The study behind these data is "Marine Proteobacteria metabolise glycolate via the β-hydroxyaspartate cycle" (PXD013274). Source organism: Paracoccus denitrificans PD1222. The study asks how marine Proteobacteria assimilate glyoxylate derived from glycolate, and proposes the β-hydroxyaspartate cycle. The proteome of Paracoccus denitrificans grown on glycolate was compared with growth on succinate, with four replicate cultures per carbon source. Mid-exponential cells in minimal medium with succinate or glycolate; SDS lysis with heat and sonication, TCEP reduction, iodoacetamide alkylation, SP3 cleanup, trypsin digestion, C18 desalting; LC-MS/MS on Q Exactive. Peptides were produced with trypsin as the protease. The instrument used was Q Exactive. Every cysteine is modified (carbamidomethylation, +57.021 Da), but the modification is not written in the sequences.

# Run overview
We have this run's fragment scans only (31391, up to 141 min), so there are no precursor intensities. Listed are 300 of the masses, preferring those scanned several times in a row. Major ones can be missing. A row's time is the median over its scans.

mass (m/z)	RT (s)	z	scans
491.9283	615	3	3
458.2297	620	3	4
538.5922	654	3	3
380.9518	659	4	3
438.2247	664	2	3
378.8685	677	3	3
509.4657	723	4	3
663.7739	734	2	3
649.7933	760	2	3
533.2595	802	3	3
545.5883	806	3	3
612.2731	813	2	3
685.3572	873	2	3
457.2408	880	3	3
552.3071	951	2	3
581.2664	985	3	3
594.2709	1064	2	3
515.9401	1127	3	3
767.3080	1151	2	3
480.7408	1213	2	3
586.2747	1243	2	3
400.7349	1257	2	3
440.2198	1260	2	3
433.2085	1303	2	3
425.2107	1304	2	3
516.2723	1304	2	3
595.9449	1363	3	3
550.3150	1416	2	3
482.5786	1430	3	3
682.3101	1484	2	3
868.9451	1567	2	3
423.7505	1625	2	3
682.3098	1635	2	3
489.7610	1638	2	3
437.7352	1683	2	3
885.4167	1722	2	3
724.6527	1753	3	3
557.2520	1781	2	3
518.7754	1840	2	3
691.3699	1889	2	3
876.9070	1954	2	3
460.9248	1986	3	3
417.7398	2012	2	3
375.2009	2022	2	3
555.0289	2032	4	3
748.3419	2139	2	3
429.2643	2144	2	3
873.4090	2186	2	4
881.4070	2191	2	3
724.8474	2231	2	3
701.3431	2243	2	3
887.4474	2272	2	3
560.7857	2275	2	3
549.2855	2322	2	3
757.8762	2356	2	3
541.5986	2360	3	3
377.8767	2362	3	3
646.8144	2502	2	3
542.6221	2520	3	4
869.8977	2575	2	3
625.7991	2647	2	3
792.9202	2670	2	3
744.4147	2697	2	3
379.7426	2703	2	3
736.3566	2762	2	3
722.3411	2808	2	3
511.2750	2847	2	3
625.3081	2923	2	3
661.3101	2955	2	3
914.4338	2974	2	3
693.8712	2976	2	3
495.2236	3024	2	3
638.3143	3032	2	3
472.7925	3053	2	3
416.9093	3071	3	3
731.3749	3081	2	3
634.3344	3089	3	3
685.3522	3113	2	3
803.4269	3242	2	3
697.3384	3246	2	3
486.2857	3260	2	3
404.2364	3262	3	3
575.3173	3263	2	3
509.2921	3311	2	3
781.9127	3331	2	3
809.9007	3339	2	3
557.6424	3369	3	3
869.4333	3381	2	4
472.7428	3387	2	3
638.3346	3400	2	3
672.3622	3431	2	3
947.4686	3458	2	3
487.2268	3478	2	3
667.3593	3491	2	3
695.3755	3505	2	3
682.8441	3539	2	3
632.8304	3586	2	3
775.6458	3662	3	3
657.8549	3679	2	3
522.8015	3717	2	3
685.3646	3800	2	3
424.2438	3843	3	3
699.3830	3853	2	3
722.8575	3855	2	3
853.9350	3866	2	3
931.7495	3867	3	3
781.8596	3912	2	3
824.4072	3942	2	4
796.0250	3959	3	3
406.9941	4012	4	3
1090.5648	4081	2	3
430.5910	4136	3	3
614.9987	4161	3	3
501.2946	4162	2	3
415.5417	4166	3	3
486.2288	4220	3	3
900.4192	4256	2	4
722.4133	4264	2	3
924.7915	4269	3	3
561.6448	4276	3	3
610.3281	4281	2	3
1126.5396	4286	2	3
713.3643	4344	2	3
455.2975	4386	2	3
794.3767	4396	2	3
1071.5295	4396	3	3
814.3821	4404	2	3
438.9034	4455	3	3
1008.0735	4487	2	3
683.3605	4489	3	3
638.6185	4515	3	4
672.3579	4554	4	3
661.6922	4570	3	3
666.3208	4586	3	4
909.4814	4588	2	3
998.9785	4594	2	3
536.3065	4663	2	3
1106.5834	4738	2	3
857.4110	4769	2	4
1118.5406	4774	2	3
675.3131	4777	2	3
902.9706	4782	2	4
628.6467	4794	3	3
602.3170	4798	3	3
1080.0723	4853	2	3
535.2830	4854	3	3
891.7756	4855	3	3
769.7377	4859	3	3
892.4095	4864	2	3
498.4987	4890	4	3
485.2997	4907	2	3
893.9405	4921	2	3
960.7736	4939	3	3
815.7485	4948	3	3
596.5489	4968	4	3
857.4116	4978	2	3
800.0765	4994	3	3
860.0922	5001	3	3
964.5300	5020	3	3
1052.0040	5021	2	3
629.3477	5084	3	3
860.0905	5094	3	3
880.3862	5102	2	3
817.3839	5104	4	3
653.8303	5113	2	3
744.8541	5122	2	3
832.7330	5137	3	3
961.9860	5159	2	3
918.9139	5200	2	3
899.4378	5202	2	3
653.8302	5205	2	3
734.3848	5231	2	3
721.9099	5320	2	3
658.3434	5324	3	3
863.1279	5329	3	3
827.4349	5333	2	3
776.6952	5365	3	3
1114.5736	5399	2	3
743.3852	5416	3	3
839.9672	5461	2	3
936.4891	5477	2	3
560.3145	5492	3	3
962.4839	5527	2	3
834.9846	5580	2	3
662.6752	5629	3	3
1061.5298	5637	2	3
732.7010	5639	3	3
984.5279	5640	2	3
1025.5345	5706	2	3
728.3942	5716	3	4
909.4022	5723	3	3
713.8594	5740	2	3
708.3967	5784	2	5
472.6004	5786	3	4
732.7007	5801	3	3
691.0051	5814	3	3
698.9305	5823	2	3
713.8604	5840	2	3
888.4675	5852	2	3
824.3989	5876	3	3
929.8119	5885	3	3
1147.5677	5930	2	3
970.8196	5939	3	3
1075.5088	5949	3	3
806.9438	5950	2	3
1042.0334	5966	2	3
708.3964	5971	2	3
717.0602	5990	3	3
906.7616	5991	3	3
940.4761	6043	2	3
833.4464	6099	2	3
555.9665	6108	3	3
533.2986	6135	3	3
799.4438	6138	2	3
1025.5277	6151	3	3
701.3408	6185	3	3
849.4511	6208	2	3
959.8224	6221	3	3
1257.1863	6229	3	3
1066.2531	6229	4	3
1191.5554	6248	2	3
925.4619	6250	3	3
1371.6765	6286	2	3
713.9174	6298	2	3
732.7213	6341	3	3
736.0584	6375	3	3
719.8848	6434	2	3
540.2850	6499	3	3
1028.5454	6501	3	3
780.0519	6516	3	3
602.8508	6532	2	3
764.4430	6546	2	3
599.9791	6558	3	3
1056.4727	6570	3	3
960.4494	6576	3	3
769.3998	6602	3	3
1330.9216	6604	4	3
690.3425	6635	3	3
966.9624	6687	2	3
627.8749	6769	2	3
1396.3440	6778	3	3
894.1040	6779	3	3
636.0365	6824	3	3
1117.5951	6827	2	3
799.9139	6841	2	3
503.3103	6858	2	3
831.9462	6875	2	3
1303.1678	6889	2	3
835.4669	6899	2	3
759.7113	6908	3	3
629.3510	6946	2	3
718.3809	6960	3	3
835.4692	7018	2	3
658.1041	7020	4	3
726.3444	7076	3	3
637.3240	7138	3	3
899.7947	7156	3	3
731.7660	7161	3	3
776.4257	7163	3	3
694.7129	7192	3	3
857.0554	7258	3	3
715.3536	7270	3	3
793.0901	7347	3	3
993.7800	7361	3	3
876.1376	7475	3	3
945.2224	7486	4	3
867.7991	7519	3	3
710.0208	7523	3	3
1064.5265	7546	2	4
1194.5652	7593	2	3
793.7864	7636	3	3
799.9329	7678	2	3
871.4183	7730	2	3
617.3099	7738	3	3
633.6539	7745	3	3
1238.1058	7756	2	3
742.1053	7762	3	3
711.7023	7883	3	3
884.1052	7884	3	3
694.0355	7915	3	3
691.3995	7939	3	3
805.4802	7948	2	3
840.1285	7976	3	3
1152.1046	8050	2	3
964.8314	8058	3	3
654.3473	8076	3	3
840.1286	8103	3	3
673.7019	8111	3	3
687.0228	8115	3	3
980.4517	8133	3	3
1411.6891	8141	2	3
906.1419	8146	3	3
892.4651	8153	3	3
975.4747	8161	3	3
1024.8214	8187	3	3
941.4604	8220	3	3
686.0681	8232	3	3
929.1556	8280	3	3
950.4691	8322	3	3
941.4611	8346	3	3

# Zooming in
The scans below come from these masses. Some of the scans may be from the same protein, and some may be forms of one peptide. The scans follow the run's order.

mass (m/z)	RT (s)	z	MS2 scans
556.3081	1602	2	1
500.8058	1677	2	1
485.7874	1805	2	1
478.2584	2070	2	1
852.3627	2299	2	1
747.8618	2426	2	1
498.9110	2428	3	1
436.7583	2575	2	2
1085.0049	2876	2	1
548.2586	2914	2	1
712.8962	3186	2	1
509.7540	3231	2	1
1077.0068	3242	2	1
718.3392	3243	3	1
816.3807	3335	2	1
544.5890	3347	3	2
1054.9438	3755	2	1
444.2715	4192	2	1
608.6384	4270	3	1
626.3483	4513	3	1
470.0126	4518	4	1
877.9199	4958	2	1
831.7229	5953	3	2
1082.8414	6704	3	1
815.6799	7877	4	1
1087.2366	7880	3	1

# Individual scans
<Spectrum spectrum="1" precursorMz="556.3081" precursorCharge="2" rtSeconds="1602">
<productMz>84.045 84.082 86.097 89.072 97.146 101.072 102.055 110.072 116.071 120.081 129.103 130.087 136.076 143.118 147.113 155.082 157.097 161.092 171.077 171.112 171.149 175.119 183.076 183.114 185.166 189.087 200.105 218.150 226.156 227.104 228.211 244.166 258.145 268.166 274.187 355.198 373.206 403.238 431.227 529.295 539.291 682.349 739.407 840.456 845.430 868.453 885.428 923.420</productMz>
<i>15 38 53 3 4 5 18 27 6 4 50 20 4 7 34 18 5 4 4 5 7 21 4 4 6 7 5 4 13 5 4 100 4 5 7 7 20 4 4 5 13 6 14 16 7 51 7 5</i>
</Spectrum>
ID: RLGPDSIEPK
Estimated confidence: high, 90%
Not ruled out: nothing close
Ions assigned:
| m/z | ion |
|---|---|
| 147.113 | y1 |
| 244.166 | y2 |
| 373.206 | y3 |
| 539.291 | b5 |
| 739.407 | b7 |
| 868.453 | b8 |
| 129.103 | y1-H2O |
| 130.087 | y1-NH3 |
| 226.156 | y2-H2O |
| 355.198 | y3-H2O |
| 840.456 | a8 |
| 143.118 | int. LG-CO |
| 155.082 | int. GP |
| 171.112 | int. LG |
| 227.104 | int. EP |
| 268.166 | int. LGP |
| 84.045 | immonium E-H2O |
| 84.082 | immonium K-NH3 |
| 86.097 | immonium L/I |
| 102.055 | immonium E |

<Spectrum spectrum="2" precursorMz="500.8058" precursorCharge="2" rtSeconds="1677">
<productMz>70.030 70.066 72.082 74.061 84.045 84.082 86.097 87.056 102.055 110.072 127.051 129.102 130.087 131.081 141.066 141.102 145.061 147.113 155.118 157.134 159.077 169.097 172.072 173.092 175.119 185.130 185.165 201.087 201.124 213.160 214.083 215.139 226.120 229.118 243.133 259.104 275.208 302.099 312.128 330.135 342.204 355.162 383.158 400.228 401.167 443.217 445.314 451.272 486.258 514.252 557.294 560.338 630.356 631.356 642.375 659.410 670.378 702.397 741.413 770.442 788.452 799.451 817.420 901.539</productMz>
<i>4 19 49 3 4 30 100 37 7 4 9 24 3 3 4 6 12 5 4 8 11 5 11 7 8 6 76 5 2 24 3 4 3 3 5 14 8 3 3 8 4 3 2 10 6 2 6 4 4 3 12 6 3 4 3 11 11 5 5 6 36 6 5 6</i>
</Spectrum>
ID: VIEVDGLKK
Estimated confidence: very high, 99%
Not ruled out: nothing close
Ions assigned:
| m/z | ion |
|---|---|
| 147.113 | y1 |
| 275.208 | y2 |
| 445.314 | y4 |
| 560.338 | y5 |
| 659.410 | y6 |
| 788.452 | y7 |
| 901.539 | y8 |
| 451.272 | y8^2 |
| 213.160 | b2 |
| 342.204 | b3 |
| 129.102 | y1-H2O |
| 130.087 | y1-NH3 |
| 770.442 | y7-H2O |
| 185.165 | a2 |
| 201.124 | int. EV-CO |
| 215.139 | int. IE-CO |
| 229.118 | int. EV |
| 243.133 | int. IE |
| 401.167 | int. EVDG |
| 72.082 | immonium V |
| 84.045 | immonium E-H2O |
| 84.082 | immonium K-NH3 |
| 86.097 | immonium L/I |
| 102.055 | immonium E |

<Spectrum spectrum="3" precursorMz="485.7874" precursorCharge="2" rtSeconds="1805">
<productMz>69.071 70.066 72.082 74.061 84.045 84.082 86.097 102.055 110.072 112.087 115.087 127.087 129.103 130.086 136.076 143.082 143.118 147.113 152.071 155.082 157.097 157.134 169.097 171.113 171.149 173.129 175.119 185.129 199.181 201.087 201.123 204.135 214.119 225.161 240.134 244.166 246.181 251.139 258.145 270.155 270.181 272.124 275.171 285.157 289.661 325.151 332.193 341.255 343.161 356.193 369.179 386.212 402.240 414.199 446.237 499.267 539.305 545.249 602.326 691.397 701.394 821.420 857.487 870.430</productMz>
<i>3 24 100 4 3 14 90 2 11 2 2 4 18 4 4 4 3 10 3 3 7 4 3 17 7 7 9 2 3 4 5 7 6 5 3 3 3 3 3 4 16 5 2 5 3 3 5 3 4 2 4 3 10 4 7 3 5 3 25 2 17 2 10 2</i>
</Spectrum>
ID: IGVVGVNGAGK
Estimated confidence: very high, 99%
Not ruled out: nothing close
Ions assigned:
| m/z | ion |
|---|---|
| 147.113 | y1 |
| 204.135 | y2 |
| 275.171 | y3 |
| 332.193 | y4 |
| 446.237 | y5 |
| 602.326 | y7 |
| 701.394 | y8 |
| 857.487 | y10 |
| 171.113 | b2 |
| 270.181 | b3 |
| 129.103 | y1-H2O |
| 130.086 | y1-NH3 |
| 258.145 | y3-NH3 |
| 143.118 | a2 |
| 157.097 | int. GV |
| 214.119 | int. VN |
| 72.082 | immonium V |
| 84.082 | immonium K-NH3 |
| 86.097 | immonium L/I |

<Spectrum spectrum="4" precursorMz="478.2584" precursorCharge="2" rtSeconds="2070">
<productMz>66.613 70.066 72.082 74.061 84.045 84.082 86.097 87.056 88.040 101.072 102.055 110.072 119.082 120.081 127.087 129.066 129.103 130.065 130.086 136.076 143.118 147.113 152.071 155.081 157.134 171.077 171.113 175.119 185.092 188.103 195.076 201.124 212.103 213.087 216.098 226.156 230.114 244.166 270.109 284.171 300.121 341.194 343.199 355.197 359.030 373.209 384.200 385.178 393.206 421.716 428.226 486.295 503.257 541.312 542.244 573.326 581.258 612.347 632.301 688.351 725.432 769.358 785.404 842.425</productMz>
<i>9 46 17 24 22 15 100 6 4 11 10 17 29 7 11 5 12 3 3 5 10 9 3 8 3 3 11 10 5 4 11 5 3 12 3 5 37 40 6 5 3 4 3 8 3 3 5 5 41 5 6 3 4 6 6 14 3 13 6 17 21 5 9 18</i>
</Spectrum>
Against scan 1, this peptide measures about 156.10 Da lighter. Recurring here: scan 1's y1, y2 and y3.
ID: LGPDSIEPK
Estimated confidence: very high, 99%
Not ruled out: nothing close
Ions assigned:
| m/z | ion |
|---|---|
| 147.113 | y1 |
| 244.166 | y2 |
| 373.209 | y3 |
| 486.295 | y4 |
| 573.326 | y5 |
| 688.351 | y6 |
| 785.404 | y7 |
| 393.206 | y7^2 |
| 842.425 | y8 |
| 421.716 | y8^2 |
| 171.113 | b2 |
| 129.103 | y1-H2O |
| 130.086 | y1-NH3 |
| 226.156 | y2-H2O |
| 355.197 | y3-H2O |
| 384.200 | y7-H2O^2 |
| 143.118 | a2 |
| 127.087 | int. GP-CO |
| 155.081 | int. GP |
| 185.092 | int. PD-CO |
| 201.124 | int. SI |
| 213.087 | int. PD |
| 270.109 | int. GPD |
| 300.121 | int. PDS |
| 542.244 | int. PDSIE |
| 70.066 | immonium P |
| 84.045 | immonium E-H2O |
| 84.082 | immonium K-NH3 |
| 86.097 | immonium L/I |
| 88.040 | immonium D |
| 102.055 | immonium E |

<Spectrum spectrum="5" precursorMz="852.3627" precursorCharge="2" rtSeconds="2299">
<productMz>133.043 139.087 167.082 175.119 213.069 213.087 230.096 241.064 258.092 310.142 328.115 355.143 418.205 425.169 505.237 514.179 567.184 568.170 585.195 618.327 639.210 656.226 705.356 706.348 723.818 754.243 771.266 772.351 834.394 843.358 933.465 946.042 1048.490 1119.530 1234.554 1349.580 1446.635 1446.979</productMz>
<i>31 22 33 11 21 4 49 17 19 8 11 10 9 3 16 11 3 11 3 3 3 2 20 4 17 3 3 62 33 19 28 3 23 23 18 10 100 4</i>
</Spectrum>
ID: CPPDDADVESLSGGER
Estimated confidence: very high, 99%
Not ruled out: nothing close
Ions assigned:
| m/z | ion |
|---|---|
| 175.119 | y1 |
| 418.205 | y4 |
| 505.237 | y5 |
| 618.327 | y6 |
| 705.356 | y7 |
| 834.394 | y8 |
| 933.465 | y9 |
| 1048.490 | y10 |
| 1119.530 | y11 |
| 1234.554 | y12 |
| 1349.580 | y13 |
| 1446.635 | y14 |
| 723.818 | y14^2 |
| 772.351 | y15^2 |
| 258.092 | b2 |
| 355.143 | b3 |
| 585.195 | b5 |
| 771.266 | b7 |
| 567.184 | b5-H2O |
| 133.043 | a1 |
| 230.096 | a2 |
| 843.358 | precursor-H2O^2 |
| 213.087 | int. PD |
| 310.142 | int. PPD |
| 328.115 | int. PDD |
| 425.169 | int. PPDD |
| 514.179 | int. PDDAD |

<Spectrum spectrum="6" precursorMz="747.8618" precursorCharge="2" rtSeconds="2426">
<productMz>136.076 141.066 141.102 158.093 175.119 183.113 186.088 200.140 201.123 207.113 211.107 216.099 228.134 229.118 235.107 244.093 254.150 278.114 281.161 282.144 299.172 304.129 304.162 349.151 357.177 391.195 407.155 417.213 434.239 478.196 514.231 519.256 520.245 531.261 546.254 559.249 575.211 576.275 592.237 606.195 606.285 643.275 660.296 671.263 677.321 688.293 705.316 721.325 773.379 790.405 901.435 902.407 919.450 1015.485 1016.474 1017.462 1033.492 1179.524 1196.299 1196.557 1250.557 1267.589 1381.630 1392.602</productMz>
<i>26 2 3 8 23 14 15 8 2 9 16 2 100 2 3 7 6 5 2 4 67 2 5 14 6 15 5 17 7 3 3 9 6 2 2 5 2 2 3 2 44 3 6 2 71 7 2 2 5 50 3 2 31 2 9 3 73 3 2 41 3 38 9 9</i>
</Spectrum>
ID: INAYNELASQSER
Estimated confidence: very high, 99%
Not ruled out: nothing close
Ions assigned:
| m/z | ion |
|---|---|
| 175.119 | y1 |
| 304.162 | y2 |
| 391.195 | y3 |
| 519.256 | y4 |
| 606.285 | y5 |
| 677.321 | y6 |
| 790.405 | y7 |
| 919.450 | y8 |
| 1033.492 | y9 |
| 1196.557 | y10 |
| 1267.589 | y11 |
| 1381.630 | y12 |
| 228.134 | b2 |
| 299.172 | b3 |
| 576.275 | b5 |
| 705.316 | b6 |
| 158.093 | y1-NH3 |
| 660.296 | y6-NH3 |
| 773.379 | y7-NH3 |
| 901.435 | y8-H2O |
| 1015.485 | y9-H2O |
| 1016.474 | y9-NH3 |
| 1179.524 | y10-NH3 |
| 1250.557 | y11-NH3 |
| 211.107 | b2-NH3 |
| 281.161 | b3-H2O |
| 282.144 | b3-NH3 |
| 559.249 | b5-NH3 |
| 688.293 | b6-NH3 |
| 200.140 | a2 |
| 186.088 | int. NA |
| 207.113 | int. AY-CO |
| 216.099 | int. SQ |
| 235.107 | int. AY |
| 244.093 | int. NE |
| 278.114 | int. YN |
| 349.151 | int. NAY |
| 357.177 | int. NEL |
| 407.155 | int. YNE |
| 478.196 | int. AYNE |
| 136.076 | immonium Y |

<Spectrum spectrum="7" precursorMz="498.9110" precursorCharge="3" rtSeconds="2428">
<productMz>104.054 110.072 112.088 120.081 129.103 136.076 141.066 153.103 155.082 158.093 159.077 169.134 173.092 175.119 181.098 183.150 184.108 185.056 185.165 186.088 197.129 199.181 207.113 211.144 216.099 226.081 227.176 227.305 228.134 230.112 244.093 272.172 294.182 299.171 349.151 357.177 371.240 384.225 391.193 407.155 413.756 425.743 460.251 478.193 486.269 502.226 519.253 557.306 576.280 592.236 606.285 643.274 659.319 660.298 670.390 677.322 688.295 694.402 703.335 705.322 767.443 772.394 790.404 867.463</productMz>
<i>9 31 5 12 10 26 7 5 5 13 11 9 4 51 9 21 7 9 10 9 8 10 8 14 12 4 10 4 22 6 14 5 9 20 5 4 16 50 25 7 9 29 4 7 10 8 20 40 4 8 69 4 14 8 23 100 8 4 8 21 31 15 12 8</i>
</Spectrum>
Same neutral mass as scan 6, at another charge and at about the same time. Shared peaks include that scan's b5, b6, y1, y3, y4, y5, y6 and y7.
ID: INAYNELASQSER
Estimated confidence: very high, 99%
Not ruled out: nothing close
Ions assigned:
| m/z | ion |
|---|---|
| 175.119 | y1 |
| 391.193 | y3 |
| 519.253 | y4 |
| 606.285 | y5 |
| 677.322 | y6 |
| 790.404 | y7 |
| 228.134 | b2 |
| 299.171 | b3 |
| 576.280 | b5 |
| 705.322 | b6 |
| 158.093 | y1-NH3 |
| 502.226 | y4-NH3 |
| 660.298 | y6-NH3 |
| 772.394 | y7-H2O |
| 688.295 | b6-NH3 |
| 141.066 | int. AS-H2O |
| 159.077 | int. AS |
| 186.088 | int. NA |
| 216.099 | int. SQ |
| 226.081 | int. NE-H2O |
| 244.093 | int. NE |
| 349.151 | int. NAY |
| 357.177 | int. NEL |
| 407.155 | int. YNE |
| 478.193 | int. AYNE |
| 112.088 | immonium R-NH3 |
| 136.076 | immonium Y |

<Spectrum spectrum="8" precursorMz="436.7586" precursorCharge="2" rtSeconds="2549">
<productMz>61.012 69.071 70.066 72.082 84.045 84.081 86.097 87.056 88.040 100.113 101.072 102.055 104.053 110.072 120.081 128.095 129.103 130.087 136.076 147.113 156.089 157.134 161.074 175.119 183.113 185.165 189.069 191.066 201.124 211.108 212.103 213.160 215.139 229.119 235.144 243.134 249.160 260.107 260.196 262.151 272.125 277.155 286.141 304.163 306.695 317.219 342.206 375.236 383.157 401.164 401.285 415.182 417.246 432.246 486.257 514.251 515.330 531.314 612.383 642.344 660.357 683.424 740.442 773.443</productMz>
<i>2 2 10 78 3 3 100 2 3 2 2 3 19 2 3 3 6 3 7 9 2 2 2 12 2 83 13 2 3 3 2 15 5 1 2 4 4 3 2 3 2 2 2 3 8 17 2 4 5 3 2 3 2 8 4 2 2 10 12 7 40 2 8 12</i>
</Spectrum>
Compared with scan 2, the neutral mass is about 128.09 Da lighter. The peaks in common include that scan's b2, b3 and y1. Shifted by that mass: that scan's y4 to 317.219 (y3 here), y5 to 432.246 (y4 here), y6 to 531.314 (y5 here), y7 to 660.357 (y6 here), y8 to 773.443 (y7 here).
ID: VIEVDGLK
Estimated confidence: very high, 99%
Not ruled out: nothing close
Ions assigned:
| m/z | ion |
|---|---|
| 147.113 | y1 |
| 260.196 | y2 |
| 317.219 | y3 |
| 432.246 | y4 |
| 531.314 | y5 |
| 660.357 | y6 |
| 773.443 | y7 |
| 213.160 | b2 |
| 342.206 | b3 |
| 129.103 | y1-H2O |
| 130.087 | y1-NH3 |
| 642.344 | y6-H2O |
| 185.165 | a2 |
| 201.124 | int. EV-CO |
| 211.108 | int. EV-H2O |
| 215.139 | int. IE-CO |
| 229.119 | int. EV |
| 243.134 | int. IE |
| 272.125 | int. VDG |
| 286.141 | int. DGL |
| 401.164 | int. EVDG |
| 72.082 | immonium V |
| 84.045 | immonium E-H2O |
| 84.081 | immonium K-NH3 |
| 86.097 | immonium L/I |
| 88.040 | immonium D |
| 102.055 | immonium E |

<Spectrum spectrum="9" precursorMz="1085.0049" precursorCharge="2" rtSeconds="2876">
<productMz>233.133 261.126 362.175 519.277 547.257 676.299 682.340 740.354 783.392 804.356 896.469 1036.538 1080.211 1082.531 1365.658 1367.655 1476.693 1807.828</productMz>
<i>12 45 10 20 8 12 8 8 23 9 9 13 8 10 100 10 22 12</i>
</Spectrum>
ID: M[+15.9949]LTGQEQPDAGEITYGDTVK
Estimated confidence: very high, 99%
Not ruled out: nothing close
Ions assigned:
| m/z | ion |
|---|---|
| 519.277 | y5 |
| 682.340 | y6 |
| 783.392 | y7 |
| 896.469 | y8 |
| 1082.531 | y10 |
| 1365.658 | y13 |
| 1807.828 | y17 |
| 261.126 | b2 |
| 362.175 | b3 |
| 547.257 | b5 |
| 676.299 | b6 |
| 804.356 | b7 |
| 1476.693 | y14-NH3 |
| 740.354 | b7-CH4SO |
| 233.133 | a2 |

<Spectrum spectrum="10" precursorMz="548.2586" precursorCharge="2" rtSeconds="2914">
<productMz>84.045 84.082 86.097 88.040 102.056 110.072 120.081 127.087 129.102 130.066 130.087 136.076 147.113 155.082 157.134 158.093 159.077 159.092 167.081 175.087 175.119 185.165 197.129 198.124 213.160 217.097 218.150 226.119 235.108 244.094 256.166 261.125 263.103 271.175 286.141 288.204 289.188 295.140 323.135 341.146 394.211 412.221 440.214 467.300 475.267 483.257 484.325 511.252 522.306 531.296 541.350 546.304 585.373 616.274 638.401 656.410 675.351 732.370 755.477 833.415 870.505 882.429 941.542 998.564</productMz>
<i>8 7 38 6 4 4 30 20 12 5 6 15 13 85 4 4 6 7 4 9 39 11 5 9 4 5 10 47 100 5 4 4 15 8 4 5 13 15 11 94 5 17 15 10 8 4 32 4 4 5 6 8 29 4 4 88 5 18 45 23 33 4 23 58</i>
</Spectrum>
ID: DFTGEAWAAK
Estimated confidence: very high, 99%
Not ruled out: nothing close
Ions assigned:
| m/z | ion |
|---|---|
| 147.113 | y1 |
| 218.150 | y2 |
| 289.188 | y3 |
| 475.267 | y4 |
| 546.304 | y5 |
| 675.351 | y6 |
| 732.370 | y7 |
| 833.415 | y8 |
| 263.103 | b2 |
| 129.102 | y1-H2O |
| 130.087 | y1-NH3 |
| 271.175 | y3-H2O |
| 88.040 | a1 |
| 235.108 | a2 |
| 84.045 | immonium E-H2O |
| 84.082 | immonium K-NH3 |
| 102.056 | immonium E |
| 120.081 | immonium F |
| 159.092 | immonium W |

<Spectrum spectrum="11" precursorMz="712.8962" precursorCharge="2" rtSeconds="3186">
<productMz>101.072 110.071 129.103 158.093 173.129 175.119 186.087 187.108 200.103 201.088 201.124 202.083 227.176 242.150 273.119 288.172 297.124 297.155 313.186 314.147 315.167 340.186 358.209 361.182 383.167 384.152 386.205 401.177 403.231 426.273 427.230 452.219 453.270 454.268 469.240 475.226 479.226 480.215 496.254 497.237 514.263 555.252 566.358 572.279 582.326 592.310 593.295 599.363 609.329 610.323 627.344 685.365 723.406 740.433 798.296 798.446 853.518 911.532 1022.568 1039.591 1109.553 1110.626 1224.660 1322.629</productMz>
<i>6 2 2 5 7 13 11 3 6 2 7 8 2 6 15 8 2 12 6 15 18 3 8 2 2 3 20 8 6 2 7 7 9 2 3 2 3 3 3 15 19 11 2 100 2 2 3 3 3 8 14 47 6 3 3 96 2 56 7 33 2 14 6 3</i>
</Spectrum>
ID: LSNAQIIIPNGER
Estimated confidence: very high, 99%
Not ruled out: nothing close
Ions assigned:
| m/z | ion |
|---|---|
| 175.119 | y1 |
| 361.182 | y3 |
| 475.226 | y4 |
| 572.279 | y5 |
| 685.365 | y6 |
| 798.446 | y7 |
| 911.532 | y8 |
| 1039.591 | y9 |
| 1110.626 | y10 |
| 1224.660 | y11 |
| 201.124 | b2 |
| 315.167 | b3 |
| 386.205 | b4 |
| 514.263 | b5 |
| 627.344 | b6 |
| 740.433 | b7 |
| 853.518 | b8 |
| 158.093 | y1-NH3 |
| 555.252 | y5-NH3 |
| 1022.568 | y9-NH3 |
| 297.155 | b3-H2O |
| 496.254 | b5-H2O |
| 497.237 | b5-NH3 |
| 609.329 | b6-H2O |
| 610.323 | b6-NH3 |
| 723.406 | b7-NH3 |
| 173.129 | a2 |
| 358.209 | a4 |
| 186.087 | int. NA |
| 200.103 | int. AQ |
| 202.083 | int. SN |
| 227.176 | int. II |
| 242.150 | int. QI |
| 273.119 | int. SNA |
| 313.186 | int. AQI |
| 314.147 | int. NAQ |
| 401.177 | int. SNAQ |
| 426.273 | int. AQII |
| 427.230 | int. NAQI |
| 101.072 | immonium Q |

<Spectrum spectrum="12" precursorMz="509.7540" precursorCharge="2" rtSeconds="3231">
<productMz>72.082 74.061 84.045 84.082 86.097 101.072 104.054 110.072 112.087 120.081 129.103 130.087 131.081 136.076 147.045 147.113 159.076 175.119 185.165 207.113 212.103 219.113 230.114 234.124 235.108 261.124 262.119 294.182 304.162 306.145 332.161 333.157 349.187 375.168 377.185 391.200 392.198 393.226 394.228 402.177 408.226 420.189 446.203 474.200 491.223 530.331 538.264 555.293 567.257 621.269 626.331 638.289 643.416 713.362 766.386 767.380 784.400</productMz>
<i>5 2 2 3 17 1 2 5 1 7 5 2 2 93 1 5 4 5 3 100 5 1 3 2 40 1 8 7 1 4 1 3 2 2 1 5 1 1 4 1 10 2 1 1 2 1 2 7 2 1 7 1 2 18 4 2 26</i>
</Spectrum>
ID: AYASAFNFK
Estimated confidence: very high, 99%
Not ruled out: nothing close
Ions assigned:
| m/z | ion |
|---|---|
| 147.113 | y1 |
| 294.182 | y2 |
| 408.226 | y3 |
| 555.293 | y4 |
| 626.331 | y5 |
| 713.362 | y6 |
| 784.400 | y7 |
| 235.108 | b2 |
| 306.145 | b3 |
| 129.103 | y1-H2O |
| 130.087 | y1-NH3 |
| 391.200 | y3-NH3 |
| 538.264 | y4-NH3 |
| 766.386 | y7-H2O |
| 767.380 | y7-NH3 |
| 375.168 | b4-H2O |
| 446.203 | b5-H2O |
| 207.113 | a2 |
| 131.081 | int. AS-CO |
| 159.076 | int. AS |
| 212.103 | int. ASA-H2O |
| 219.113 | int. AF |
| 230.114 | int. ASA |
| 234.124 | int. FN-CO |
| 262.119 | int. FN |
| 333.157 | int. AFN |
| 377.185 | int. ASAF |
| 420.189 | int. SAFN |
| 84.082 | immonium K-NH3 |
| 120.081 | immonium F |
| 136.076 | immonium Y |

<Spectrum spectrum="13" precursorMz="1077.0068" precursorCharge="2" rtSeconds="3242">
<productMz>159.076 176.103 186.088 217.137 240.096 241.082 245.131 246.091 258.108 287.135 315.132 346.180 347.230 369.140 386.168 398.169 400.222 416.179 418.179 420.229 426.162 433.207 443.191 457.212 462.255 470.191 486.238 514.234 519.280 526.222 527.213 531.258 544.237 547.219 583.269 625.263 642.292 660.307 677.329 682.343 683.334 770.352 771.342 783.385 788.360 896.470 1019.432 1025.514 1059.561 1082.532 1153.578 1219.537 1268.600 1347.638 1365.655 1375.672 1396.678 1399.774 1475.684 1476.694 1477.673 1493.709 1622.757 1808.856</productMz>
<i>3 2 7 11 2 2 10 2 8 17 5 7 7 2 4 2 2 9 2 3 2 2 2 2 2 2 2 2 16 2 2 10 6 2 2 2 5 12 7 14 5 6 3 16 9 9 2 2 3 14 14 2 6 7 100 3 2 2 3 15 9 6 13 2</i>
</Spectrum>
Against scan 9, this peptide measures about 16.00 Da lighter. Recurring here: that scan's y5, y6, y7, y8, y10 and y13. Shifted by that mass: that scan's b2 to 245.131, b3 to 346.180, b5 to 531.258, b6 to 660.307, b7 to 788.360.
ID: MLTGQEQPDAGEITYGDTVK
Estimated confidence: very high, 99%
Not ruled out: nothing close
Ions assigned:
| m/z | ion |
|---|---|
| 347.230 | y3 |
| 462.255 | y4 |
| 519.280 | y5 |
| 682.343 | y6 |
| 783.385 | y7 |
| 896.470 | y8 |
| 1025.514 | y9 |
| 1082.532 | y10 |
| 1153.578 | y11 |
| 1268.600 | y12 |
| 1365.655 | y13 |
| 683.334 | y13^2 |
| 1493.709 | y14 |
| 1622.757 | y15 |
| 245.131 | b2 |
| 346.180 | b3 |
| 531.258 | b5 |
| 660.307 | b6 |
| 788.360 | b7 |
| 1347.638 | y13-H2O |
| 1475.684 | y14-H2O |
| 1476.694 | y14-NH3 |
| 514.234 | b5-NH3 |
| 642.292 | b6-H2O |
| 770.352 | b7-H2O |
| 771.342 | b7-NH3 |
| 217.137 | a2 |
| 159.076 | int. TG |
| 186.088 | int. GQ |
| 240.096 | int. QE-H2O |
| 258.108 | int. QE |
| 287.135 | int. TGQ |
| 315.132 | int. GQE |
| 386.168 | int. QEQ |
| 400.222 | int. LTGQ |
| 416.179 | int. TGQE |
| 443.191 | int. GQEQ |
| 470.191 | int. EQPD |
| 583.269 | int. PDAGEI |

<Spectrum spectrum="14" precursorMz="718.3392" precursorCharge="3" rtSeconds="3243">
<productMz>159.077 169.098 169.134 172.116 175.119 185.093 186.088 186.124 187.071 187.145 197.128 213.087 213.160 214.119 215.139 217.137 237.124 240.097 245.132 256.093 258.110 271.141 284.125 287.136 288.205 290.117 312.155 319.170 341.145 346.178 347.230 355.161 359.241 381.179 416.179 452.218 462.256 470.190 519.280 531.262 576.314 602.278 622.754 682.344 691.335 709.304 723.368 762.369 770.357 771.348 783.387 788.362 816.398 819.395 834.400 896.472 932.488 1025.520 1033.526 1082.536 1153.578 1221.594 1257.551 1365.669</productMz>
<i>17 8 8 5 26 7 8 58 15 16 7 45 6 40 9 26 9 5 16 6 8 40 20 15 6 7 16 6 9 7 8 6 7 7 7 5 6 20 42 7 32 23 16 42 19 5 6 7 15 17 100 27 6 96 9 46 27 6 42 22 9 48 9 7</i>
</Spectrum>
The same neutral mass as scan 13, in a different charge state and at about the same time. The peaks in common include scan 13's y5, y6, y7, y8, y9, y10, y11 and y13.
ID: MLTGQEQPDAGEITYGDTVK
Estimated confidence: very high, 99%
Not ruled out: nothing close
Ions assigned:
| m/z | ion |
|---|---|
| 347.230 | y3 |
| 462.256 | y4 |
| 519.280 | y5 |
| 682.344 | y6 |
| 783.387 | y7 |
| 896.472 | y8 |
| 1025.520 | y9 |
| 1082.536 | y10 |
| 1153.578 | y11 |
| 1365.669 | y13 |
| 245.132 | b2 |
| 346.178 | b3 |
| 531.262 | b5 |
| 788.362 | b7 |
| 1257.551 | b12 |
| 770.357 | b7-H2O |
| 217.137 | a2 |
| 240.097 | int. AGE-H2O |
| 258.110 | int. AGE |
| 284.125 | int. PDA |
| 287.136 | int. TGQ |
| 341.145 | int. QPD |
| 355.161 | int. EQP |
| 416.179 | int. TGQE |
| 470.190 | int. EQPD |
Likely interfering peptide: NVGMTIGADGSISGR/2 at m/z 717.85, with y1 175.119, b2 214.119, b3 271.141, y6 576.314, y7 691.335, y9 819.395, y10 932.488, y11 1033.526, y13 1221.594

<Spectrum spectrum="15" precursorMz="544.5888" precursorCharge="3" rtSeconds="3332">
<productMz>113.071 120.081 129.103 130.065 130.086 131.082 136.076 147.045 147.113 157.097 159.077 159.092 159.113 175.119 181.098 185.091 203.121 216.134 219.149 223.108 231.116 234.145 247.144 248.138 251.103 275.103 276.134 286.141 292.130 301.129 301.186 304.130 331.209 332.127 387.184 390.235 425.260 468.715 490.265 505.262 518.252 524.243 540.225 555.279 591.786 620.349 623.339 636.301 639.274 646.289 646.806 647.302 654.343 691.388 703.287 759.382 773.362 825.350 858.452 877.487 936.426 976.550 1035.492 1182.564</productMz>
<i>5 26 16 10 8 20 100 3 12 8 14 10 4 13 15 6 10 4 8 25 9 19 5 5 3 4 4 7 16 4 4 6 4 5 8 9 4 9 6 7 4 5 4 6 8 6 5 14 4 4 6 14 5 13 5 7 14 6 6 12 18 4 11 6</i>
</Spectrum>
ID: ASYQFVYHMDGVSK
Estimated confidence: very high, 99%
Not ruled out: nothing close
Ions assigned:
| m/z | ion |
|---|---|
| 147.113 | y1 |
| 234.145 | y2 |
| 390.235 | y4 |
| 505.262 | y5 |
| 636.301 | y6 |
| 773.362 | y7 |
| 387.184 | y7^2 |
| 936.426 | y8 |
| 468.715 | y8^2 |
| 1035.492 | y9 |
| 518.252 | y9^2 |
| 1182.564 | y10 |
| 591.786 | y10^2 |
| 159.077 | b2 |
| 129.103 | y1-H2O |
| 130.086 | y1-NH3 |
| 216.134 | y2-H2O |
| 646.806 | y11-H2O^2 |
| 647.302 | y11-NH3^2 |
| 304.130 | b3-H2O |
| 131.082 | a2 |
| 157.097 | int. GV |
| 219.149 | int. FV-CO |
| 223.108 | int. SY-CO |
| 247.144 | int. FV |
| 248.138 | int. QF-CO |
| 251.103 | int. SY |
| 276.134 | int. QF |
| 292.130 | int. YQ |
| 301.129 | int. YH |
| 120.081 | immonium F |
| 136.076 | immonium Y |
Likely interfering peptide: SPIAGEVVSVAYRPGK/3 at m/z 543.97, with b2 185.091, y3 301.186, b6 555.279, y5 620.349, b7 654.343, y6 691.388, y8 877.487

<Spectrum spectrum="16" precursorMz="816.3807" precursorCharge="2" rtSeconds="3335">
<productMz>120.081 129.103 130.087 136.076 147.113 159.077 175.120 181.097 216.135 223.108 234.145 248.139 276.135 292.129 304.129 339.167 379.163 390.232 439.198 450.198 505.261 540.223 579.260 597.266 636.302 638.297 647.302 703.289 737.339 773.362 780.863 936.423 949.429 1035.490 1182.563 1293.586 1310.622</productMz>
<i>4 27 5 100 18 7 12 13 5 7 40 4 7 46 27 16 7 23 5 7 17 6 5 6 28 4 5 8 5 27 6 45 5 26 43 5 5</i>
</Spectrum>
Same neutral mass as scan 15, in a different charge state and at about the same time. Shared peaks include that scan's y2, y4, y5, y6, y7, y8, y9 and y10.
ID: ASYQFVYHMDGVSK
Estimated confidence: very high, 99%
Not ruled out: nothing close
Ions assigned:
| m/z | ion |
|---|---|
| 147.113 | y1 |
| 234.145 | y2 |
| 390.232 | y4 |
| 505.261 | y5 |
| 636.302 | y6 |
| 773.362 | y7 |
| 936.423 | y8 |
| 1035.490 | y9 |
| 1182.563 | y10 |
| 1310.622 | y11 |
| 737.339 | y12^2 |
| 780.863 | y13^2 |
| 159.077 | b2 |
| 450.198 | b4 |
| 597.266 | b5 |
| 129.103 | y1-H2O |
| 130.087 | y1-NH3 |
| 216.135 | y2-H2O |
| 1293.586 | y11-NH3 |
| 647.302 | y11-NH3^2 |
| 304.129 | b3-H2O |
| 579.260 | b5-H2O |
| 248.139 | int. QF-CO |
| 276.135 | int. QF |
| 292.129 | int. YQ |
| 379.163 | int. SYQ |
| 439.198 | int. YQF |
| 120.081 | immonium F |
| 136.076 | immonium Y |

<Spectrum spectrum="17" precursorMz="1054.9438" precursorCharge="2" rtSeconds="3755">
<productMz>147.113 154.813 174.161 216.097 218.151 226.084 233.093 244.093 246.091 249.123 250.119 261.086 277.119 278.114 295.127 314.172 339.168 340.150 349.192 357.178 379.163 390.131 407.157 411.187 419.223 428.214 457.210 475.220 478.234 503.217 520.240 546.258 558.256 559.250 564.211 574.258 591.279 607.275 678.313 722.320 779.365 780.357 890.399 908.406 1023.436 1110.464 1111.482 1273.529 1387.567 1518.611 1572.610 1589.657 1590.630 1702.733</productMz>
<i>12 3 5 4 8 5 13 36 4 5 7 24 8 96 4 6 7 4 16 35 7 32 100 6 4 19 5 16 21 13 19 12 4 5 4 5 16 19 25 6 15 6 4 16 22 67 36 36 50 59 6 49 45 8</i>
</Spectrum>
ID: YNELAMNYSDETAEEMAK
Estimated confidence: very high, 99%
Not ruled out: nothing close
Ions assigned:
| m/z | ion |
|---|---|
| 147.113 | y1 |
| 218.151 | y2 |
| 349.192 | y3 |
| 478.234 | y4 |
| 607.275 | y5 |
| 678.313 | y6 |
| 779.365 | y7 |
| 908.406 | y8 |
| 1023.436 | y9 |
| 1110.464 | y10 |
| 1273.529 | y11 |
| 1387.567 | y12 |
| 1518.611 | y13 |
| 1589.657 | y14 |
| 1702.733 | y15 |
| 278.114 | b2 |
| 407.157 | b3 |
| 520.240 | b4 |
| 591.279 | b5 |
| 722.320 | b6 |
| 890.399 | y8-H2O |
| 1572.610 | y14-NH3 |
| 261.086 | b2-NH3 |
| 390.131 | b3-NH3 |
| 503.217 | b4-NH3 |
| 574.258 | b5-NH3 |
| 250.119 | a2 |
| 379.163 | a3 |
| 216.097 | int. NE-CO |
| 226.084 | int. NE-H2O |
| 244.093 | int. NE |
| 246.091 | int. MN |
| 314.172 | int. ELA |
| 339.168 | int. NEL-H2O |
| 357.178 | int. NEL |
| 428.214 | int. NELA |

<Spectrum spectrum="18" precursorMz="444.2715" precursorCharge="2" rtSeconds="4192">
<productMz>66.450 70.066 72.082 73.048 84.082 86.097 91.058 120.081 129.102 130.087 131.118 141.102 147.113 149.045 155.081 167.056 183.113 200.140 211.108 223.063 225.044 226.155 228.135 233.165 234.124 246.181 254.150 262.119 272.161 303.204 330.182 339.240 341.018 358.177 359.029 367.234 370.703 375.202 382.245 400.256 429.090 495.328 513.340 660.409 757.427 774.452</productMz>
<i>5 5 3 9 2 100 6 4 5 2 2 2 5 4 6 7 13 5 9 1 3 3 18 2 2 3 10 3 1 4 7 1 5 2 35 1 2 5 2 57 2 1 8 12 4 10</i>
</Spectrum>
ID: LNFLPGVK
Estimated confidence: very high, 99%
Not ruled out: nothing close
Ions assigned:
| m/z | ion |
|---|---|
| 147.113 | y1 |
| 246.181 | y2 |
| 303.204 | y3 |
| 400.256 | y4 |
| 513.340 | y5 |
| 660.409 | y6 |
| 774.452 | y7 |
| 228.135 | b2 |
| 375.202 | b3 |
| 129.102 | y1-H2O |
| 130.087 | y1-NH3 |
| 382.245 | y4-H2O |
| 757.427 | y7-NH3 |
| 211.108 | b2-NH3 |
| 358.177 | b3-NH3 |
| 200.140 | a2 |
| 155.081 | int. PG |
| 234.124 | int. NF-CO |
| 254.150 | int. PGV |
| 262.119 | int. NF |
| 367.234 | int. LPGV |
| 70.066 | immonium P |
| 72.082 | immonium V |
| 84.082 | immonium K-NH3 |
| 86.097 | immonium L/I |
| 120.081 | immonium F |

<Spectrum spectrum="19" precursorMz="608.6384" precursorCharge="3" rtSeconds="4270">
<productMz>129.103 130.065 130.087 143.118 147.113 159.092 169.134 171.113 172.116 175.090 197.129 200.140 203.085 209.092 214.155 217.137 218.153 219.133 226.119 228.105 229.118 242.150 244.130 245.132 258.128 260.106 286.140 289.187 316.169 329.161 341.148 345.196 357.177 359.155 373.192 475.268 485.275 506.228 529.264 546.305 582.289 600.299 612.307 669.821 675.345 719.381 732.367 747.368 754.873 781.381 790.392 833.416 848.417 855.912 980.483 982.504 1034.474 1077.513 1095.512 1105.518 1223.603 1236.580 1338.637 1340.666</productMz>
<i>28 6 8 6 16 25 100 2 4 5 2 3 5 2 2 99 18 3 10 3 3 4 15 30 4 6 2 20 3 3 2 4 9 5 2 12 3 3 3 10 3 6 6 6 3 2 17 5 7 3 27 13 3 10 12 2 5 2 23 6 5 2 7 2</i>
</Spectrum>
Compared with scan 10, the neutral mass is about 728.39 Da heavier. Shared peaks include that scan's y1, y2, y3, y4, y5, y6, y7 and y8.
ID: IMAGIDKDFTGEAWAAK
Estimated confidence: very high, 99%
Not ruled out: nothing close
Ions assigned:
| m/z | ion |
|---|---|
| 147.113 | y1 |
| 218.153 | y2 |
| 289.187 | y3 |
| 475.268 | y4 |
| 546.305 | y5 |
| 675.345 | y6 |
| 732.367 | y7 |
| 833.416 | y8 |
| 980.483 | y9 |
| 1095.512 | y10 |
| 1223.603 | y11 |
| 612.307 | y11^2 |
| 1338.637 | y12 |
| 669.821 | y12^2 |
| 754.873 | y14^2 |
| 790.392 | y15^2 |
| 855.912 | y16^2 |
| 245.132 | b2 |
| 316.169 | b3 |
| 373.192 | b4 |
| 129.103 | y1-H2O |
| 130.087 | y1-NH3 |
| 200.140 | y2-H2O |
| 781.381 | y15-H2O^2 |
| 217.137 | a2 |
| 345.196 | a4 |
| 143.118 | int. GI-CO |
| 171.113 | int. GI |
| 175.090 | int. MA-CO |
| 203.085 | int. MA |
| 229.118 | int. ID |
| 242.150 | int. AGI |
| 244.130 | int. DK |
| 260.106 | int. MAG |
| 286.140 | int. GID |
| 329.161 | int. AWA |
| 357.177 | int. AGID |
| 359.155 | int. DKD |
| 506.228 | int. DKDF |
| 159.092 | immonium W |

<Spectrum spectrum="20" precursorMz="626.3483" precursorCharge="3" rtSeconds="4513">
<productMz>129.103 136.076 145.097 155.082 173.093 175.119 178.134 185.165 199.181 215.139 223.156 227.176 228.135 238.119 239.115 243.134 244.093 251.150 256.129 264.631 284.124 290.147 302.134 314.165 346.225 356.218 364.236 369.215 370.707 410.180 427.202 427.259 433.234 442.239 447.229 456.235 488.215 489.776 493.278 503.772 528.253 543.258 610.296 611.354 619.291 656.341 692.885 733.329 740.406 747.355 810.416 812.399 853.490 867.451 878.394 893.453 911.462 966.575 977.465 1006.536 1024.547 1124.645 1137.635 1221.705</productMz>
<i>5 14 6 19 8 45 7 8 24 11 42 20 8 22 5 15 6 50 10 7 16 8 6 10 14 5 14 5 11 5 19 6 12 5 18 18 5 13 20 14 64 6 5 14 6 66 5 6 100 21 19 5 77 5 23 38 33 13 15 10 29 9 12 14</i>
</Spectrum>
ID: HLIEYPGTILIVTHDR
Estimated confidence: very high, 99%
Not ruled out: nothing close
Ions assigned:
| m/z | ion |
|---|---|
| 175.119 | y1 |
| 290.147 | y2 |
| 427.202 | y3 |
| 528.253 | y4 |
| 264.631 | y4^2 |
| 314.165 | y5^2 |
| 740.406 | y6 |
| 370.707 | y6^2 |
| 853.490 | y7 |
| 966.575 | y8 |
| 1124.645 | y10 |
| 1221.705 | y11 |
| 611.354 | y11^2 |
| 692.885 | y12^2 |
| 251.150 | b2 |
| 364.236 | b3 |
| 493.278 | b4 |
| 656.341 | b5 |
| 810.416 | b7 |
| 911.462 | b8 |
| 456.235 | b8^2 |
| 1024.547 | b9 |
| 1137.635 | b10 |
| 410.180 | y3-NH3 |
| 610.296 | y5-NH3 |
| 346.225 | b3-H2O |
| 893.453 | b8-H2O |
| 447.229 | b8-H2O^2 |
| 1006.536 | b9-H2O |
| 503.772 | b9-H2O^2 |
| 223.156 | a2 |
| 155.082 | int. PG |
| 199.181 | int. LI-CO |
| 215.139 | int. TI |
| 227.176 | int. LI |
| 238.119 | int. PGT-H2O |
| 239.115 | int. TH |
| 243.134 | int. IE |
| 256.129 | int. PGT |
| 356.218 | int. LIE |
| 369.215 | int. PGTI |
| 136.076 | immonium Y |

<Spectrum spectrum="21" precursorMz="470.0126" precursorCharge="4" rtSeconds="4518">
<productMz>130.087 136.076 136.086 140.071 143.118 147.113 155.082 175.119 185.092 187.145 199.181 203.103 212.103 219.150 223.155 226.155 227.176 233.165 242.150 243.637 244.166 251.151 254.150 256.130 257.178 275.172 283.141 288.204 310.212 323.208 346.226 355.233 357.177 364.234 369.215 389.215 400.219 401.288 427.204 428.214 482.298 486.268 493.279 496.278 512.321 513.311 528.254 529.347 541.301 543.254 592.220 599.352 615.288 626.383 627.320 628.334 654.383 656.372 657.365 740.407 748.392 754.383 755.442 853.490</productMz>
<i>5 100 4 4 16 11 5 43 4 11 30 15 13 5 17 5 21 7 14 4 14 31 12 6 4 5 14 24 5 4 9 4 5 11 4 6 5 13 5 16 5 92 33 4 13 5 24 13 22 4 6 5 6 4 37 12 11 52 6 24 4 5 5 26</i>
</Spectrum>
Same neutral mass as scan 20, in a different charge state and at about the same time. Recurring here: that scan's b2, b3, b4, y1, y3, y4, y6 and y7.
ID: HLIEYPGTILIVTHDR
Estimated confidence: very high, 99%
Not ruled out: nothing close
Ions assigned:
| m/z | ion |
|---|---|
| 175.119 | y1 |
| 427.204 | y3 |
| 528.254 | y4 |
| 627.320 | y5 |
| 740.407 | y6 |
| 853.490 | y7 |
| 251.151 | b2 |
| 364.234 | b3 |
| 493.279 | b4 |
| 346.226 | b3-H2O |
| 223.155 | a2 |
| 256.130 | int. PGT |
| 369.215 | int. PGTI |
| 482.298 | int. PGTIL |
| 136.076 | immonium Y |
Likely interfering peptide: LIADAGLVGLPNAGK/3 at m/z 470.28, with y1 147.113, b2 227.176, y3 275.172, y4 389.215, y5 486.268, b6 541.301, y6 599.352, b7 654.383, y7 656.372, y8 755.442

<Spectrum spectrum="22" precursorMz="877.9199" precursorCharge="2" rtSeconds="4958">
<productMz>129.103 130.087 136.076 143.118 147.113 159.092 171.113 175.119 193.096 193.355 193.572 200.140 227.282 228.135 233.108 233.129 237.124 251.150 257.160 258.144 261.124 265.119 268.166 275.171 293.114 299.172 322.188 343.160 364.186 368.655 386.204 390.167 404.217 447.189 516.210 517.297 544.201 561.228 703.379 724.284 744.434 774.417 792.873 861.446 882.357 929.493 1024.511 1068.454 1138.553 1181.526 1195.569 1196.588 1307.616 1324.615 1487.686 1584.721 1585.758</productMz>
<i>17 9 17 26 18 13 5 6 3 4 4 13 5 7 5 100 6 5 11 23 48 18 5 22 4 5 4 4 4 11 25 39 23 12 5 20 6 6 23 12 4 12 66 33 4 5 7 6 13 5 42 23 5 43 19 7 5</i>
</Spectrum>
ID: GIPYEGNYSAWLEQK
Estimated confidence: very high, 99%
Not ruled out: nothing close
Ions assigned:
| m/z | ion |
|---|---|
| 147.113 | y1 |
| 275.171 | y2 |
| 404.217 | y3 |
| 517.297 | y4 |
| 703.379 | y5 |
| 774.417 | y6 |
| 861.446 | y7 |
| 1024.511 | y8 |
| 1138.553 | y9 |
| 1195.569 | y10 |
| 1324.615 | y11 |
| 1487.686 | y12 |
| 1584.721 | y13 |
| 792.873 | y13^2 |
| 171.113 | b2 |
| 268.166 | b3 |
| 129.103 | y1-H2O |
| 130.087 | y1-NH3 |
| 257.160 | y2-H2O |
| 258.144 | y2-NH3 |
| 386.204 | y3-H2O |
| 143.118 | a2 |
| 233.129 | int. PY-CO |
| 261.124 | int. PY |
| 265.119 | int. YE-CO |
| 293.114 | int. YE |
| 390.167 | int. PYE |
| 447.189 | int. PYEG |
| 561.228 | int. PYEGN |
| 136.076 | immonium Y |
| 159.092 | immonium W |

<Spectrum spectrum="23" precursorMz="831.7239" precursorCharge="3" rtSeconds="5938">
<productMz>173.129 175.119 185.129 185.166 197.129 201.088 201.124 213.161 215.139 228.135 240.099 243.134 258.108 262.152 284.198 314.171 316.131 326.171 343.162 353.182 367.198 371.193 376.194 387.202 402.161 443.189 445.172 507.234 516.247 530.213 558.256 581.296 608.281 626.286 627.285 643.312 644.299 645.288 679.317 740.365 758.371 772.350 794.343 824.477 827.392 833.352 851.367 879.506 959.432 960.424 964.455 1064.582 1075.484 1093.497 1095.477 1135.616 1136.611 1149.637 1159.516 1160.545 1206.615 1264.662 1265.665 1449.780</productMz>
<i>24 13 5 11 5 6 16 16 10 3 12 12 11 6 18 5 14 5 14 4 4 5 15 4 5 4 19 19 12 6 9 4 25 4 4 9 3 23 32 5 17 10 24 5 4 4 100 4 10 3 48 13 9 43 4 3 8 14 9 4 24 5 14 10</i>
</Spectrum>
ID: TVWEEISGGAEQIELGDATMNSR
Estimated confidence: very high, 99%
Not ruled out: nothing close
Ions assigned:
| m/z | ion |
|---|---|
| 175.119 | y1 |
| 262.152 | y2 |
| 376.194 | y3 |
| 507.234 | y4 |
| 608.281 | y5 |
| 679.317 | y6 |
| 794.343 | y7 |
| 851.367 | y8 |
| 964.455 | y9 |
| 1093.497 | y10 |
| 201.124 | b2 |
| 387.202 | b3 |
| 516.247 | b4 |
| 645.288 | b5 |
| 758.371 | b6 |
| 959.432 | b9 |
| 1159.516 | b11 |
| 833.352 | y8-H2O |
| 1075.484 | y10-H2O |
| 627.285 | b5-H2O |
| 740.365 | b6-H2O |
| 827.392 | b7-H2O |
| 173.129 | a2 |
| 201.088 | int. AE |
| 215.139 | int. EI-CO |
| 240.099 | int. EQ-H2O |
| 243.134 | int. EI |
| 258.108 | int. EQ |
| 316.131 | int. WE |
| 353.182 | int. EQI-H2O |
| 371.193 | int. EQI |
| 445.172 | int. WEE |
| 558.256 | int. WEEI |

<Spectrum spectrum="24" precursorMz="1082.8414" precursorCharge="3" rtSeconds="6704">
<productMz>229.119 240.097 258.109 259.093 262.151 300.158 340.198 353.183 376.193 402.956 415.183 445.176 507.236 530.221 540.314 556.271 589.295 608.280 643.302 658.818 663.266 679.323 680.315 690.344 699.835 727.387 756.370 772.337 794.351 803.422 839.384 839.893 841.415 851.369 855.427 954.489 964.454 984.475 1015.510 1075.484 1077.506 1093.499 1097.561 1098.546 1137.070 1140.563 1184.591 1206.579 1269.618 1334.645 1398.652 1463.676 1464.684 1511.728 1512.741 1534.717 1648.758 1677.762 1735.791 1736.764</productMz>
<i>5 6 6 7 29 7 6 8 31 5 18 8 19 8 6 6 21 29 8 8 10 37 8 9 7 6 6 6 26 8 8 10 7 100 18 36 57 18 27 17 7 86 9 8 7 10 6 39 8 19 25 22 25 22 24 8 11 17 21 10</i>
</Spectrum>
Against scan 23, the neutral mass is about 753.35 Da heavier. Recurring here: scan 23's y3, y4, y5, y6, y7, y8, y9 and y10. Shifted by that mass: scan 23's b2 to 954.489 (b9 here), b3 to 1140.563 (b10 here), b4 to 1269.618 (b11 here), b5 to 1398.652 (b12 here), b6 to 1511.728 (b13 here).
ID: DALDPNKTVWEEISGGAEQIELGDATMNSR
Estimated confidence: very high, 99%
Not ruled out: nothing close
Ions assigned:
| m/z | ion |
|---|---|
| 262.151 | y2 |
| 376.193 | y3 |
| 507.236 | y4 |
| 608.280 | y5 |
| 679.323 | y6 |
| 794.351 | y7 |
| 851.369 | y8 |
| 964.454 | y9 |
| 1093.499 | y10 |
| 1206.579 | y11 |
| 1334.645 | y12 |
| 1463.676 | y13 |
| 1534.717 | y14 |
| 1648.758 | y16 |
| 1735.791 | y17 |
| 300.158 | b3 |
| 415.183 | b4 |
| 855.427 | b8 |
| 954.489 | b9 |
| 1140.563 | b10 |
| 1269.618 | b11 |
| 1398.652 | b12 |
| 699.835 | b12^2 |
| 1511.728 | b13 |
| 756.370 | b13^2 |
| 1077.506 | b20^2 |
| 1075.484 | y10-H2O |
| 658.818 | y12-H2O^2 |
| 229.119 | int. LD |
| 240.097 | int. EQ-H2O |
| 258.109 | int. EQ |
| 259.093 | int. EE |
| 340.198 | int. PNK |
| 540.314 | int. PNKTV |
| 1464.684 | y13+i |
| 1512.741 | b13+i |
Likely interfering peptide: AIVNPTMFELYGYAPGSYSGNPDLTPETSR/3 at m/z 1083.18, with y5 589.295, y6 690.344, y7 803.422, y9 1015.510, y16 1677.762

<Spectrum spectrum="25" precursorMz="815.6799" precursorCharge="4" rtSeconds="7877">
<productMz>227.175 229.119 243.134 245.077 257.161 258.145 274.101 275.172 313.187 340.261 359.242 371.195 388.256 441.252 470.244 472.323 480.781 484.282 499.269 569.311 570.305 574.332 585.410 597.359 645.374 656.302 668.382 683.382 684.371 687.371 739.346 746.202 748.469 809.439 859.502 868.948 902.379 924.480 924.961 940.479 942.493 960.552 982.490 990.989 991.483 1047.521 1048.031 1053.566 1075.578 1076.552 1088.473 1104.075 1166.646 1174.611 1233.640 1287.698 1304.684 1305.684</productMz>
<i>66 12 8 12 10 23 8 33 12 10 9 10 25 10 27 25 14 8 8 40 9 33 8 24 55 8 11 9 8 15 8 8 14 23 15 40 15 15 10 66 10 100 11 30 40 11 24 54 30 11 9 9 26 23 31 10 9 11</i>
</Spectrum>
ID: LLLEQPDMLLLDEPTNHLDAETIAWLQK
Estimated confidence: very high, 99%
Not ruled out: nothing close
Ions assigned:
| m/z | ion |
|---|---|
| 275.172 | y2 |
| 388.256 | y3 |
| 574.332 | y4 |
| 645.374 | y5 |
| 859.502 | y7 |
| 1174.611 | y10 |
| 1287.698 | y11 |
| 868.948 | y15^2 |
| 990.989 | y17^2 |
| 1047.521 | y18^2 |
| 1104.075 | y19^2 |
| 227.175 | b2 |
| 340.261 | b3 |
| 597.359 | b5 |
| 809.439 | b7 |
| 940.479 | b8 |
| 1053.566 | b9 |
| 1166.646 | b10 |
| 257.161 | y2-H2O |
| 258.145 | y2-NH3 |
| 924.480 | y16-H2O^2 |
| 924.961 | y16-NH3^2 |
| 229.119 | int. LD |
| 243.134 | int. LE |
| 245.077 | int. DE |
| 371.195 | int. LEQ |
| 499.269 | int. AWLQ |
| 683.382 | int. PDMLLL |
| 991.483 | y17^2+i |
| 1048.031 | y18^2+i |

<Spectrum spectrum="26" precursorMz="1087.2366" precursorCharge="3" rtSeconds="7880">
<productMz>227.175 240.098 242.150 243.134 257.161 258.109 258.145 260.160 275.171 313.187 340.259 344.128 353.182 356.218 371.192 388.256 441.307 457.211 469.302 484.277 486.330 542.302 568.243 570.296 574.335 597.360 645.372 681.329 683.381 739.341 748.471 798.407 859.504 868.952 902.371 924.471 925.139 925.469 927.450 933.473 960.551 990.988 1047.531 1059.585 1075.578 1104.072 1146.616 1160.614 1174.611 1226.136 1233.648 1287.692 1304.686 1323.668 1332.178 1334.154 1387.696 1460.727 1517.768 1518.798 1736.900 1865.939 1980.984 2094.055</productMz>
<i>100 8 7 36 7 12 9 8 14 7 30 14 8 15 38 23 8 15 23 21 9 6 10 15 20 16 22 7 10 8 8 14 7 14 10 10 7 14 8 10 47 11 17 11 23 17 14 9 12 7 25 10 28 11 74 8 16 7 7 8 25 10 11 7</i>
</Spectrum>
Same neutral mass as scan 25, in a different charge state and at about the same time. Recurring here: scan 25's y5, y7, y10, y11, y15^2, y17^2, y18^2 and y19^2.
ID: LLLEQPDMLLLDEPTNHLDAETIAWLQK
Estimated confidence: very high, 99%
Not ruled out: nothing close
Ions assigned:
| m/z | ion |
|---|---|
| 275.171 | y2 |
| 388.256 | y3 |
| 574.335 | y4 |
| 645.372 | y5 |
| 859.504 | y7 |
| 1059.585 | y9 |
| 1174.611 | y10 |
| 1287.692 | y11 |
| 1736.900 | y15 |
| 868.952 | y15^2 |
| 1865.939 | y16 |
| 933.473 | y16^2 |
| 1980.984 | y17 |
| 990.988 | y17^2 |
| 2094.055 | y18 |
| 1047.531 | y18^2 |
| 1104.072 | y19^2 |
| 1160.614 | y20^2 |
| 1226.136 | y21^2 |
| 1332.178 | y23^2 |
| 1460.727 | y25^2 |
| 227.175 | b2 |
| 340.259 | b3 |
| 469.302 | b4 |
| 597.360 | b5 |
| 257.161 | y2-H2O |
| 258.145 | y2-NH3 |
| 924.471 | y16-H2O^2 |
| 1323.668 | y23-NH3^2 |
| 1387.696 | y24-NH3^2 |
| 441.307 | a4 |
| 240.098 | int. EQ-H2O |
| 242.150 | int. LQ |
| 243.134 | int. LE |
| 258.109 | int. EQ |
| 344.128 | int. PDM |
| 353.182 | int. LEQ-H2O |
| 356.218 | int. LLE |
| 371.192 | int. LEQ |
| 457.211 | int. PDML |
| 484.277 | int. LLEQ |
| 570.296 | int. PDMLL |
| 683.381 | int. PDMLLL |

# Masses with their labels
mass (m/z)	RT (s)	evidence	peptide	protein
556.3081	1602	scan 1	RLGPDSIEPK	ettA
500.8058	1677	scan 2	VIEVDGLKK	ettA
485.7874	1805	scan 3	IGVVGVNGAGK	ettA
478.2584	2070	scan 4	LGPDSIEPK	ettA
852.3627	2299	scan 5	CPPDDADVESLSGGER	ettA
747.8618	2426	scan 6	INAYNELASQSER	ettA
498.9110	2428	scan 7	INAYNELASQSER	ettA
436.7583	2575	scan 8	VIEVDGLK	ettA
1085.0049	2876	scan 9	M[+15.9949]LTGQEQPDAGEITYGDTVK	ettA
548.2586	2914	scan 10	DFTGEAWAAK	ettA
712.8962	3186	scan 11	LSNAQIIIPNGER	ettA
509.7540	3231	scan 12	AYASAFNFK	ettA
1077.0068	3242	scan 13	MLTGQEQPDAGEITYGDTVK	ettA
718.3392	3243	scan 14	MLTGQEQPDAGEITYGDTVK	ettA
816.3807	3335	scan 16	ASYQFVYHMDGVSK	ettA
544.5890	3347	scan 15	ASYQFVYHMDGVSK	ettA
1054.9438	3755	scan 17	YNELAMNYSDETAEEMAK	ettA
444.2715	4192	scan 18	LNFLPGVK	ettA
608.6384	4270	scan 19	IMAGIDKDFTGEAWAAK	ettA
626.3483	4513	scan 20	HLIEYPGTILIVTHDR	ettA
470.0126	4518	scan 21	HLIEYPGTILIVTHDR	ettA
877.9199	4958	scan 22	GIPYEGNYSAWLEQK	ettA
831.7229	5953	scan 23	TVWEEISGGAEQIELGDATMNSR	ettA
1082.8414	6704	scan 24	DALDPNKTVWEEISGGAEQIELGDATMNSR	ettA
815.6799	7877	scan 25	LLLEQPDMLLLDEPTNHLDAETIAWLQK	ettA
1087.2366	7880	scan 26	LLLEQPDMLLLDEPTNHLDAETIAWLQK	ettA

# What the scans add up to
- Scans 1, 2, 3, 4, 5, 6, 7, 8, 9, 10, 11, 12, 13, 14, 15, 16, 17, 18, 19, 20, 21, 22, 23, 24, 25 and 26: 20 peptides of Energy-dependent translational throttle protein EttA (ettA, A1B3K6). These scans cover residues 2-15, 29-47, 53-69, 106-123, 149-164, 172-215, 233-247, 287-299, 302-314, 319-327, 364-383, 392-430 and 533-542 of its 551 residues.